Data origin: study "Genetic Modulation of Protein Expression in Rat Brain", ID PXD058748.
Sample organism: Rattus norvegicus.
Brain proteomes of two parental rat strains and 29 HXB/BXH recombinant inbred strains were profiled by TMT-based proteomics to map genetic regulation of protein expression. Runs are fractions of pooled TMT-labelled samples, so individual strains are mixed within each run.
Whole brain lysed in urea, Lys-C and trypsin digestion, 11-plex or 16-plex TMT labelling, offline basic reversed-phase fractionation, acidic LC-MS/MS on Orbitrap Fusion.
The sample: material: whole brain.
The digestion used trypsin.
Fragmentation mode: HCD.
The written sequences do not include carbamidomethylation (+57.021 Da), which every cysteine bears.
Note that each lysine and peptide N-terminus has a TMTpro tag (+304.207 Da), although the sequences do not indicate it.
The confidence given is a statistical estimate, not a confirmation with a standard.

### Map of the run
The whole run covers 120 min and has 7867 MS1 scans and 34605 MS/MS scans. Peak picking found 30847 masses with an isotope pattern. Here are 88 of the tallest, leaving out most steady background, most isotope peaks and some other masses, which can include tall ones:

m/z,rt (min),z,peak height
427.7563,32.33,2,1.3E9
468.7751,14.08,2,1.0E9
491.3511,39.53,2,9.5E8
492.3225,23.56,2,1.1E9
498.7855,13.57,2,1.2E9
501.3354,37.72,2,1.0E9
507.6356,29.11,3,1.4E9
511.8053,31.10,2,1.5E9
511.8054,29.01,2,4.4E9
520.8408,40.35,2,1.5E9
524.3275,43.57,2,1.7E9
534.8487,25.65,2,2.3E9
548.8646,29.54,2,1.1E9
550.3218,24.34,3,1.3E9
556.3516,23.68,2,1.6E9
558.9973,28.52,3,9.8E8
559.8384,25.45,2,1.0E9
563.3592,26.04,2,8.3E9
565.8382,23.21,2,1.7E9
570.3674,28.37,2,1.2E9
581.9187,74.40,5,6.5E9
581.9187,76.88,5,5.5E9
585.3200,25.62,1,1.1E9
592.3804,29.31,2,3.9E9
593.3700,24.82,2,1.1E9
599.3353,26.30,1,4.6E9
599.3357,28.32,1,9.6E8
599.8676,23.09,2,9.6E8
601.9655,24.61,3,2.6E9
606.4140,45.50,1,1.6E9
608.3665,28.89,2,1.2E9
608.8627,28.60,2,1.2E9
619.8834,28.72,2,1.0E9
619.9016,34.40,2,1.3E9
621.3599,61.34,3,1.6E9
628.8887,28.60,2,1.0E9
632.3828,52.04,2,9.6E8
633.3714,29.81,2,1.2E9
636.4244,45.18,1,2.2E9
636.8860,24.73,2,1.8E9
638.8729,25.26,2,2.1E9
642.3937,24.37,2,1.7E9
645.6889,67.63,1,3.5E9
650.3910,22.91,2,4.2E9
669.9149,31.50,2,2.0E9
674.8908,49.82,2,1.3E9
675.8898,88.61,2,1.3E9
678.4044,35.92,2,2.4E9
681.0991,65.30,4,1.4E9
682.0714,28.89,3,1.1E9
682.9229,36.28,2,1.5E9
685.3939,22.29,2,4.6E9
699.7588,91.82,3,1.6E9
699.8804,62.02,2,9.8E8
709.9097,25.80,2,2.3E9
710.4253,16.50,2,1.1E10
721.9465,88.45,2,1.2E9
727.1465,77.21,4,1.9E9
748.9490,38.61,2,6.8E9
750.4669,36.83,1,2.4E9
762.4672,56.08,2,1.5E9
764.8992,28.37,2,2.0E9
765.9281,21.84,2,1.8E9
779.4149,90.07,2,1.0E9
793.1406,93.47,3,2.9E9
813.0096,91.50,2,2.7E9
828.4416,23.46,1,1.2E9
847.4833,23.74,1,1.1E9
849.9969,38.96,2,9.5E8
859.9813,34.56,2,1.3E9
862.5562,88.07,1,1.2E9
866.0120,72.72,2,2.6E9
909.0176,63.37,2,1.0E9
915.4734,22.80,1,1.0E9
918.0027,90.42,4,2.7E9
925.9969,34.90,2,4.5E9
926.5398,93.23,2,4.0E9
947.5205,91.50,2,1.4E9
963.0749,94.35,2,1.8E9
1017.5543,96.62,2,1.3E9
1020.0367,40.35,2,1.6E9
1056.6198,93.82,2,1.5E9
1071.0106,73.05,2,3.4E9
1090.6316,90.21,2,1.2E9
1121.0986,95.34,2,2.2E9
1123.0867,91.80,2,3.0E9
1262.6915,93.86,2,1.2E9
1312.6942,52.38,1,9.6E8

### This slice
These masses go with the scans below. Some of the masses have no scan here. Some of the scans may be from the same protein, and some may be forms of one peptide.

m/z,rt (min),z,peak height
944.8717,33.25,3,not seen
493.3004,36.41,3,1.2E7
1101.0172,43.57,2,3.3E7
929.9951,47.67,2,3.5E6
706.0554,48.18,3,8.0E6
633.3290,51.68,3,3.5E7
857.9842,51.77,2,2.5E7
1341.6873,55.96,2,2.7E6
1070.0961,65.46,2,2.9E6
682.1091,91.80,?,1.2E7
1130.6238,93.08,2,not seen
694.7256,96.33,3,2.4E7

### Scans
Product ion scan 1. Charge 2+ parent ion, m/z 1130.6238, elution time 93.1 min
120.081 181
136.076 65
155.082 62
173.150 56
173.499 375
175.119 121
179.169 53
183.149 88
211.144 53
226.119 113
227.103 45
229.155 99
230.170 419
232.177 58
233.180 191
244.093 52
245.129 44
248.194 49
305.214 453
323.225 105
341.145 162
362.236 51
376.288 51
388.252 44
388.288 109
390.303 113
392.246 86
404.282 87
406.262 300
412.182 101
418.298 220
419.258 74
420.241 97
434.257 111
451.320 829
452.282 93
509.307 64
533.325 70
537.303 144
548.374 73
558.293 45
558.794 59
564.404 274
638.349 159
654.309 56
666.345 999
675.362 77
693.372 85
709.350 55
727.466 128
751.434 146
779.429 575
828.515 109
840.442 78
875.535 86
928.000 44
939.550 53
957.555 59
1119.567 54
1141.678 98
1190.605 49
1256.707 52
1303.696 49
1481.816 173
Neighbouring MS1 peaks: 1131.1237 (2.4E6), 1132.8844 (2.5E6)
Fragment ions: immonium Y = 136.076, internal-IP-CO = 183.149, internal-IP = 211.144, internal-PQ = 226.119, internal-QD = 244.093, whole tag = 305.214, internal-PQD = 341.145, b1+ = 406.262, internal-PQDA = 412.182, y1+ = 451.320, a2+ = 509.307, b2+ = 537.303, y2+ = 564.404, a3+ = 638.349, internal-PQDALE = 654.309, b3+ = 666.345, y3+ = 727.466, a4+ = 751.434, b4+ = 779.429, y4+ = 828.515, y13++ = 928.000, y5-H2O+ = 939.550, y5+ = 957.555, b7+ = 1119.567, y7+ = 1141.678, b8+ = 1190.605, y8+ = 1256.707, b9+ = 1303.696, y10+ = 1481.816
Likeliest peptide: TMEIPQDALETYLK (near certain, 99%)

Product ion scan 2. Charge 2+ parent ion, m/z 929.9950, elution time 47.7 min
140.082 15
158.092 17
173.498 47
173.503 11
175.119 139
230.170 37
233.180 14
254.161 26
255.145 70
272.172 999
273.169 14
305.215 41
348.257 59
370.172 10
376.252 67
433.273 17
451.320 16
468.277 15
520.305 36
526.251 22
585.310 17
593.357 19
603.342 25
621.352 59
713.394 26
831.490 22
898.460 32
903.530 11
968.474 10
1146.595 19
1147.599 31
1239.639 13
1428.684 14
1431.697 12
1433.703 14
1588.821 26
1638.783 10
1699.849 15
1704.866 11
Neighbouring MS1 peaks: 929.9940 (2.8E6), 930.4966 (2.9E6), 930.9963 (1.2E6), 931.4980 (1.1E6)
Fragment ions: y1-NH3+ = 158.092, y1+ = 175.119, y2-H2O+ = 254.161, y2-NH3+ = 255.145, y2+ = 272.172, whole tag = 305.215, a1+ = 348.257, y3-NH3+ = 370.172, b1+ = 376.252, b2+ = 433.273, b3+ = 520.305, internal-PLAED = 526.251, a4+ = 593.357, b4-H2O+ = 603.342, b4+ = 621.352, y6+ = 713.394, b6+ = 831.490, b9+ = 1146.595
Likeliest peptide: AGSTPLAEDVQVDPR (near certain, 99%)

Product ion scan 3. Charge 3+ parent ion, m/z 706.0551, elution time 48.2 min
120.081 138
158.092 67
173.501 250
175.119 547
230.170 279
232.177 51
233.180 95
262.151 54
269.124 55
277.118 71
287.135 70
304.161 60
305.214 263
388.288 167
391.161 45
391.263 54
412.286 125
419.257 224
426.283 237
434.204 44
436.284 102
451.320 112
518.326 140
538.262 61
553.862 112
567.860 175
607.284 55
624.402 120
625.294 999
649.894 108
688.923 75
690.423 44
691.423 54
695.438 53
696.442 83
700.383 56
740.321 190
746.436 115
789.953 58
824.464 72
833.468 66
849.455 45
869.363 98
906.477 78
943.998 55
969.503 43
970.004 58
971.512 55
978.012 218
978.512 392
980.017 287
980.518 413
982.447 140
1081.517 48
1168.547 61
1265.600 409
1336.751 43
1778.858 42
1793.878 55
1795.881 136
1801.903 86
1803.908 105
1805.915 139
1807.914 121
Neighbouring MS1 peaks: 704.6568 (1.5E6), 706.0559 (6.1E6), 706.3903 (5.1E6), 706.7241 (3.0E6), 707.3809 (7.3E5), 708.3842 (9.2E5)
Fragment ions: immonium F = 120.081, y1-NH3+ = 158.092, y1+ = 175.119, internal-FE = 277.118, y2-NH3+ = 287.135, y2+ = 304.161, whole tag = 305.214, a1+ = 391.263, b1+ = 419.257, b2++ = 426.283, y3-NH3+ = 434.204, b4++ = 518.326, y4+ = 538.262, b5++ = 567.860, y5-H2O+ = 607.284, b6++ = 624.402, y5+ = 625.294, b7++ = 688.923, precursor-NH3+++ = 700.383, y6+ = 740.321, b8++ = 746.436, b9++ = 789.953, b10-H2O++ = 824.464, b10++ = 833.468, y12++ = 849.455, y7+ = 869.363, y8+ = 982.447, y9+ = 1081.517, y10+ = 1168.547, y11+ = 1265.600
Likeliest peptide: NKPSVLEDSSFER (near certain, 99%)

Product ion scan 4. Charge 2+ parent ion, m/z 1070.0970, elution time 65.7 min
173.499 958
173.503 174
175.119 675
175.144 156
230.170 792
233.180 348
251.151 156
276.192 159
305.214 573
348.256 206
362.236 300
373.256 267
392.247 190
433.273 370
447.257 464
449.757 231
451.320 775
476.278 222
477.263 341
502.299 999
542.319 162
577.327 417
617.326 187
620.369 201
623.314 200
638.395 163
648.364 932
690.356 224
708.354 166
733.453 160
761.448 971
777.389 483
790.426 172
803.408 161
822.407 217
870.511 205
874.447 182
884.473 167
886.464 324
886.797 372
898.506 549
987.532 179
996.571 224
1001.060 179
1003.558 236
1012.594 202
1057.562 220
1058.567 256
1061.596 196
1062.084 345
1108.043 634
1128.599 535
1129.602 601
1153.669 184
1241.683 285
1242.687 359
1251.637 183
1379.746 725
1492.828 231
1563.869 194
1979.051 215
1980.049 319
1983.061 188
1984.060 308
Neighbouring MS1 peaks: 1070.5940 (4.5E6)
Fragment ions: y1+ = 175.119, whole tag = 305.214, b1+ = 362.236, y3+ = 373.256, b2+ = 476.278, y4+ = 502.299, b3+ = 577.327, y5+ = 617.326, a4+ = 620.369, b4+ = 648.364, a5+ = 733.453, b5+ = 761.448, a6+ = 870.511, b6+ = 898.506, y10+ = 1057.562, y10+ M+1 = 1058.567, y11+ = 1128.599, y11+ M+1 = 1129.602, b9+ = 1153.669, y12+ = 1241.683, y12+ M+1 = 1242.687
Likeliest peptide: GNTALHIAALAGQDEVVR (near certain, 99%)

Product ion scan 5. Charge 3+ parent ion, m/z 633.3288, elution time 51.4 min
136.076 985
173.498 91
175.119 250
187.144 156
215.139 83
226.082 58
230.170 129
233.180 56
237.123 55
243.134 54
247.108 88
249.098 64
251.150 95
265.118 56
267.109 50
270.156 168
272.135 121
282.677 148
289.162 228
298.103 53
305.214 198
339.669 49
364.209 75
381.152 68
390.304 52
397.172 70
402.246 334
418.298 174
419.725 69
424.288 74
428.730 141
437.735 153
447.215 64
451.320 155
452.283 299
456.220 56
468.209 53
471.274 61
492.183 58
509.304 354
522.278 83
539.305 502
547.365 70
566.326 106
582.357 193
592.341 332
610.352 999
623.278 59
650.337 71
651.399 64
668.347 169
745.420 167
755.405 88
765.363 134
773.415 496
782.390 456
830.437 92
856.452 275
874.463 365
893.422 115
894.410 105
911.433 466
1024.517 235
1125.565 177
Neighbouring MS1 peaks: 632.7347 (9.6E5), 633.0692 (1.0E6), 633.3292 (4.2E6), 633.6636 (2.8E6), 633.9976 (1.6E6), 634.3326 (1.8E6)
Fragment ions: immonium Y = 136.076, y1+ = 175.119, internal-TL-CO = 187.144, internal-TL = 215.139, internal-TY-CO = 237.123, internal-LE = 243.134, internal-TY-H2O = 247.108, internal-EH-H2O = 249.098, internal-HL = 251.150, internal-TY = 265.118, internal-EH = 267.109, y4++ = 270.156, y2-NH3+ = 272.135, y2+ = 289.162, whole tag = 305.214, internal-NEH = 381.152, y3+ = 402.246, a1+ = 424.288, y7-H2O++ = 447.215, b1+ = 452.283, y7++ = 456.220, b2+ = 509.304, y4-NH3+ = 522.278, y4+ = 539.305, a3+ = 582.357, b3-H2O+ = 592.341, b3+ = 610.352, y5-H2O+ = 650.337, y5+ = 668.347, a4+ = 745.420, b4-H2O+ = 755.405, y6-NH3+ = 765.363, b4+ = 773.415, y6+ = 782.390, b5-H2O+ = 856.452, b5+ = 874.463, y7-H2O+ = 893.422, y7-NH3+ = 894.410, y7+ = 911.433, y8+ = 1024.517, y9+ = 1125.565
Likeliest peptide: FGTYTLENEHLNR (near certain, 99%)

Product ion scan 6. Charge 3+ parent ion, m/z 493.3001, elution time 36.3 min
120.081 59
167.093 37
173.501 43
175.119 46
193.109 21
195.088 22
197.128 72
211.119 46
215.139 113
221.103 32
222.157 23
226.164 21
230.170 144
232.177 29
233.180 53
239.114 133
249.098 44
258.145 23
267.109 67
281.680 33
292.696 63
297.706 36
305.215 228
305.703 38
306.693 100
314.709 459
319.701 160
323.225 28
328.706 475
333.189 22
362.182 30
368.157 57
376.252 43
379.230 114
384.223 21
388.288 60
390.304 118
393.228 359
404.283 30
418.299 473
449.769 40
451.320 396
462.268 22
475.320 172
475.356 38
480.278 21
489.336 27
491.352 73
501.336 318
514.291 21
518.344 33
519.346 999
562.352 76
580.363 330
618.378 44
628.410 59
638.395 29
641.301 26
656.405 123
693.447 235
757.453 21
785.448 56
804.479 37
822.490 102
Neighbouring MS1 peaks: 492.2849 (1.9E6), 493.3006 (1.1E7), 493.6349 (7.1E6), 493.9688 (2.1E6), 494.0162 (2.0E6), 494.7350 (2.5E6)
Fragment ions: internal-TH-CO = 211.119, internal-TH-H2O = 221.103, y1++ = 226.164, internal-TH = 239.114, internal-HE-H2O = 249.098, internal-HE = 267.109, y2-H2O++ = 281.680, whole tag = 305.215, b3-H2O++ = 319.701, b3++ = 328.706, internal-THE = 368.157, b4-H2O++ = 384.223, a1+ = 390.304, b4++ = 393.228, b1+ = 418.299, b5++ = 449.769, y1+ = 451.320, y5++ = 480.278, a2+ = 491.352, b2-H2O+ = 501.336, b6++ = 514.291, b2+ = 519.346, y2-H2O+ = 562.352, y2+ = 580.363, a3+ = 628.410, b3-H2O+ = 638.395, b3+ = 656.405, y3+ = 693.447, a4+ = 757.453, b4+ = 785.448, y4-H2O+ = 804.479, y4+ = 822.490
Likeliest peptide: LTHELEK (near certain, 99%)

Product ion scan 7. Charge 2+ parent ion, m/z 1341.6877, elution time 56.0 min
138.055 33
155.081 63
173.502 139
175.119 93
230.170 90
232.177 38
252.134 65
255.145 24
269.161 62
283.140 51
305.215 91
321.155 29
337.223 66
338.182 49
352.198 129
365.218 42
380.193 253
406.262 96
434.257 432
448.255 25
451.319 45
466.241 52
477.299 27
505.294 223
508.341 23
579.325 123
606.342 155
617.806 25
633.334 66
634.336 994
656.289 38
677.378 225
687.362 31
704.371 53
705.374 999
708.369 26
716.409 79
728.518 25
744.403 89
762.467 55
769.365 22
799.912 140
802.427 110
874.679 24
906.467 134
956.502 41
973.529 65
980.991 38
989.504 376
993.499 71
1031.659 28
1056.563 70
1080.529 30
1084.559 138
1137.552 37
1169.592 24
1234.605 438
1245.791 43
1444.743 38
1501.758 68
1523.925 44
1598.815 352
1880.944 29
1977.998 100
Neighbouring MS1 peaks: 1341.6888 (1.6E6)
Fragment ions: internal-PG = 155.081, y1+ = 175.119, internal-PPG = 252.134, internal-PGQ = 283.140, whole tag = 305.215, y2-NH3+ = 321.155, y2+ = 338.182, internal-PGPL = 365.218, internal-PPGQ = 380.193, a1+ = 406.262, b1+ = 434.257, y3+ = 466.241, a2+ = 477.299, b2+ = 505.294, y4+ = 579.325, a3+ = 606.342, y11++ = 617.806, b3+ = 634.336, a4+ = 677.378, b4-H2O+ = 687.362, b4+ = 705.374, y5+ = 708.369, y15++ = 799.912, b5+ = 802.427, y7+ = 906.467, b7+ = 956.502, y19-NH3++ = 980.991, y19++ = 989.504, y8+ = 993.499, a8+ = 1056.563, y9+ = 1080.529, b8+ = 1084.559, y10+ = 1137.552, y11+ = 1234.605, y13+ = 1444.743, y14+ = 1501.758, y15+ = 1598.815, y18+ = 1880.944, y19+ = 1977.998
Likeliest peptide: EAEAPPGQPGPLPGSSPTELQYR (near certain, 99%)

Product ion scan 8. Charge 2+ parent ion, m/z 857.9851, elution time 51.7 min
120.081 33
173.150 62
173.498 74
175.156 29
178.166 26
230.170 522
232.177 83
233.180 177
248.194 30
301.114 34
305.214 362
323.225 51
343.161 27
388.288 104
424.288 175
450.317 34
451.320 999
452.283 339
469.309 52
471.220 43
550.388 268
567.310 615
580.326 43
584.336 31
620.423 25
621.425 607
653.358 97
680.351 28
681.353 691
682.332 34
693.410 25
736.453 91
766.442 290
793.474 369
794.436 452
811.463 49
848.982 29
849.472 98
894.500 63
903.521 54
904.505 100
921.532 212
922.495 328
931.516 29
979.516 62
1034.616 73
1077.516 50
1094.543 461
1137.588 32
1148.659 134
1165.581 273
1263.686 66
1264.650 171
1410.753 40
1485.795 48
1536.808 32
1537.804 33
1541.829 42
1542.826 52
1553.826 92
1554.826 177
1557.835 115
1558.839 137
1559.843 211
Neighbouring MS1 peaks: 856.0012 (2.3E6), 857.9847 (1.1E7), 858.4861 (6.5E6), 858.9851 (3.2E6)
Fragment ions: immonium F = 120.081, internal-QGD = 301.114, whole tag = 305.214, internal-DNI = 343.161, a1+ = 424.288, y1+ = 451.320, b1+ = 452.283, internal-DNIQ = 471.220, y2+ = 550.388, b2+ = 567.310, y3+ = 621.425, a3+ = 653.358, b3+ = 681.353, y4+ = 736.453, a4+ = 766.442, y5+ = 793.474, b4+ = 794.436, precursor-H2O++ = 848.982, precursor-NH3++ = 849.472, a5+ = 894.500, y6-H2O+ = 903.521, y6-NH3+ = 904.505, y6+ = 921.532, b5+ = 922.495, b6+ = 979.516, y7+ = 1034.616, b7-NH3+ = 1077.516, b7+ = 1094.543, a8+ = 1137.588, y8+ = 1148.659, b8+ = 1165.581, y9+ = 1263.686, b9+ = 1264.650
Likeliest peptide: FDNIQGDAVK (near certain, 99%)

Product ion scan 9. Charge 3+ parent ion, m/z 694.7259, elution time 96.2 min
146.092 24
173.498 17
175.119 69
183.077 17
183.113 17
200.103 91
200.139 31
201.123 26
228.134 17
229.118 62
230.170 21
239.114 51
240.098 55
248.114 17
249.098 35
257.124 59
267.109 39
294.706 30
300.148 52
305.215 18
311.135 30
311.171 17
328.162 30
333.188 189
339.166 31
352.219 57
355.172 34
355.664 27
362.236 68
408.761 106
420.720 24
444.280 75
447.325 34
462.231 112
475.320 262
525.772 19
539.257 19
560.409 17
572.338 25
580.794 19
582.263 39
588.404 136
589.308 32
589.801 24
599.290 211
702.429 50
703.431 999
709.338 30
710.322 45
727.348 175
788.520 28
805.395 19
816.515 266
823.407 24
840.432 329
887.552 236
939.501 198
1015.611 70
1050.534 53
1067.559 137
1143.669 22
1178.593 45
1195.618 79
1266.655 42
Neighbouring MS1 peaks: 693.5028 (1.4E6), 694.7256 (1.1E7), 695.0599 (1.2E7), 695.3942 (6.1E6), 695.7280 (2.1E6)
Fragment ions: y1+ = 175.119, internal-AQ = 200.103, internal-QV-CO = 200.139, internal-LD-CO = 201.123, internal-QV = 228.134, internal-LD = 229.118, internal-HE-CO = 239.114, internal-HE-H2O = 249.098, internal-QQ = 257.124, internal-HE = 267.109, y5++ = 300.148, whole tag = 305.215, internal-AQQ = 328.162, y3+ = 333.188, y6-H2O++ = 355.172, y6-NH3++ = 355.664, b1+ = 362.236, y7++ = 420.720, a2+ = 447.325, y4+ = 462.231, b2+ = 475.320, y9-NH3++ = 525.772, a3+ = 560.409, y5-NH3+ = 582.263, b3+ = 588.404, y10-H2O++ = 589.308, y10-NH3++ = 589.801, y5+ = 599.290, b4+ = 703.431, y6-H2O+ = 709.338, y6-NH3+ = 710.322, y6+ = 727.348, a5+ = 788.520, b5+ = 816.515, y7-NH3+ = 823.407, y7+ = 840.432, b6+ = 887.552, y8+ = 939.501, b7+ = 1015.611, y9-NH3+ = 1050.534, y9+ = 1067.559, b8+ = 1143.669, y10-NH3+ = 1178.593, y10+ = 1195.618, y11+ = 1266.655
Likeliest peptide: GLLDLAQQVLQHEGTR (near certain, 99%)

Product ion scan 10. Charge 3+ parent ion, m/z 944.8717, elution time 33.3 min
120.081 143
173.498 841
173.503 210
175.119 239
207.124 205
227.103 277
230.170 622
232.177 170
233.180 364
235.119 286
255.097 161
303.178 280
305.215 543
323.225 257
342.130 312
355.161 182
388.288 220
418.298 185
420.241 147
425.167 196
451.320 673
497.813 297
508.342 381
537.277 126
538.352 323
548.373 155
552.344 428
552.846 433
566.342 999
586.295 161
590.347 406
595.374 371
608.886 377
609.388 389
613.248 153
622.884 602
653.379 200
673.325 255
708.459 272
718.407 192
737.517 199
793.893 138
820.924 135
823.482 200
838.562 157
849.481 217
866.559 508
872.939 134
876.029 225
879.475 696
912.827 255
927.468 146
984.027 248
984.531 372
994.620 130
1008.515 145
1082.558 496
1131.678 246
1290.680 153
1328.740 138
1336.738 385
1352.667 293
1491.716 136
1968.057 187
Fragment ions: y1+ = 175.119, y3+ = 303.178, whole tag = 305.215, y6+ = 586.295, y7+ = 673.325, b1+ = 737.517, a2+ = 838.562, b2+ = 866.559, b7++ = 876.029, y16++ = 984.027, y16++ M+1 = 984.531, y11+ = 1082.558
Likeliest peptide: KEPPKEEPAQLSGPEAGR (very likely, 90%)

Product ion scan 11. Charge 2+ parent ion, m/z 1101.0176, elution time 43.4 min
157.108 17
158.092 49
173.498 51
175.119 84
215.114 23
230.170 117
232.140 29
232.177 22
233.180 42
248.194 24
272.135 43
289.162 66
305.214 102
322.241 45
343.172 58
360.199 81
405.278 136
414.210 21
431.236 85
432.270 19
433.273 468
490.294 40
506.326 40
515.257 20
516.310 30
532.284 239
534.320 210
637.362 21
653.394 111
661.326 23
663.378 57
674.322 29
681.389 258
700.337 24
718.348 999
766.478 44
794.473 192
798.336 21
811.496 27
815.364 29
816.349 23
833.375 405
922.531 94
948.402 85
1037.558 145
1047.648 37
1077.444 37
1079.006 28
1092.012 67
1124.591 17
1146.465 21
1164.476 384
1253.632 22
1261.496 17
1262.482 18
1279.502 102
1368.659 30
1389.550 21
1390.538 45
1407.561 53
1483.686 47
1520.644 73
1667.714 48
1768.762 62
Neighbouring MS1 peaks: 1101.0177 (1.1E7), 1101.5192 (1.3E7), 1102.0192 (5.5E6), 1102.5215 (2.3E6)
Fragment ions: y1-H2O+ = 157.108, y1-NH3+ = 158.092, y1+ = 175.119, y2-NH3+ = 215.114, y2+ = 232.140, y3-NH3+ = 272.135, y3+ = 289.162, whole tag = 305.214, y4-NH3+ = 343.172, y4+ = 360.199, a1+ = 405.278, y5-NH3+ = 414.210, y5+ = 431.236, b1+ = 433.273, a2+ = 506.326, y6-NH3+ = 515.257, b2-H2O+ = 516.310, y6+ = 532.284, b2+ = 534.320, a3+ = 653.394, y7+ = 661.326, b3-H2O+ = 663.378, b3+ = 681.389, y8-H2O+ = 700.337, y8+ = 718.348, a4+ = 766.478, b4+ = 794.473, y9-H2O+ = 815.364, y9-NH3+ = 816.349, y9+ = 833.375, b5+ = 922.531, y10+ = 948.402, b6+ = 1037.558, y11+ = 1077.444, precursor-H2O++ = 1092.012, b7+ = 1124.591, y12-H2O+ = 1146.465, y12+ = 1164.476, b8+ = 1253.632, y13-H2O+ = 1261.496, y13-NH3+ = 1262.482, y13+ = 1279.502, b9+ = 1368.659, y14-H2O+ = 1389.550, y14-NH3+ = 1390.538, y14+ = 1407.561, b10+ = 1483.686, y15+ = 1520.644, y16+ = 1667.714, y17+ = 1768.762
Likeliest peptide: QTFLQDSEDDGETAAGGR (near certain, 99%)

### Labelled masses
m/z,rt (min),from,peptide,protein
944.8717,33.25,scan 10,KEPPKEEPAQLSGPEAGR,Prrc2a
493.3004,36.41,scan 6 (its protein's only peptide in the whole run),LTHELEK,Ccdc88a (rests on one peptide)
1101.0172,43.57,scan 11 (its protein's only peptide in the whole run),QTFLQDSEDDGETAAGGR,Impact (rests on one peptide)
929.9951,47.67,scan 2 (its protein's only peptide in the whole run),AGSTPLAEDVQVDPR,Mapk4 (rests on one peptide)
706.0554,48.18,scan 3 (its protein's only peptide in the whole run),NKPSVLEDSSFER,Lyst (rests on one peptide)
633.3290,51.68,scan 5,FGTYTLENEHLNR,Vti1b
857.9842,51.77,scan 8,FDNIQGDAVK,Trappc12
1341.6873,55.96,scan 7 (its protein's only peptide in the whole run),EAEAPPGQPGPLPGSSPTELQYR,Acap3 (rests on one peptide)
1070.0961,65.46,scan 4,GNTALHIAALAGQDEVVR,Ank1
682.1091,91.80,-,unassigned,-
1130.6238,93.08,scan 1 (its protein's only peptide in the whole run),TMEIPQDALETYLK,Acad10 (rests on one peptide)
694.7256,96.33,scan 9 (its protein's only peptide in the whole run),GLLDLAQQVLQHEGTR,Slc25a19 (rests on one peptide)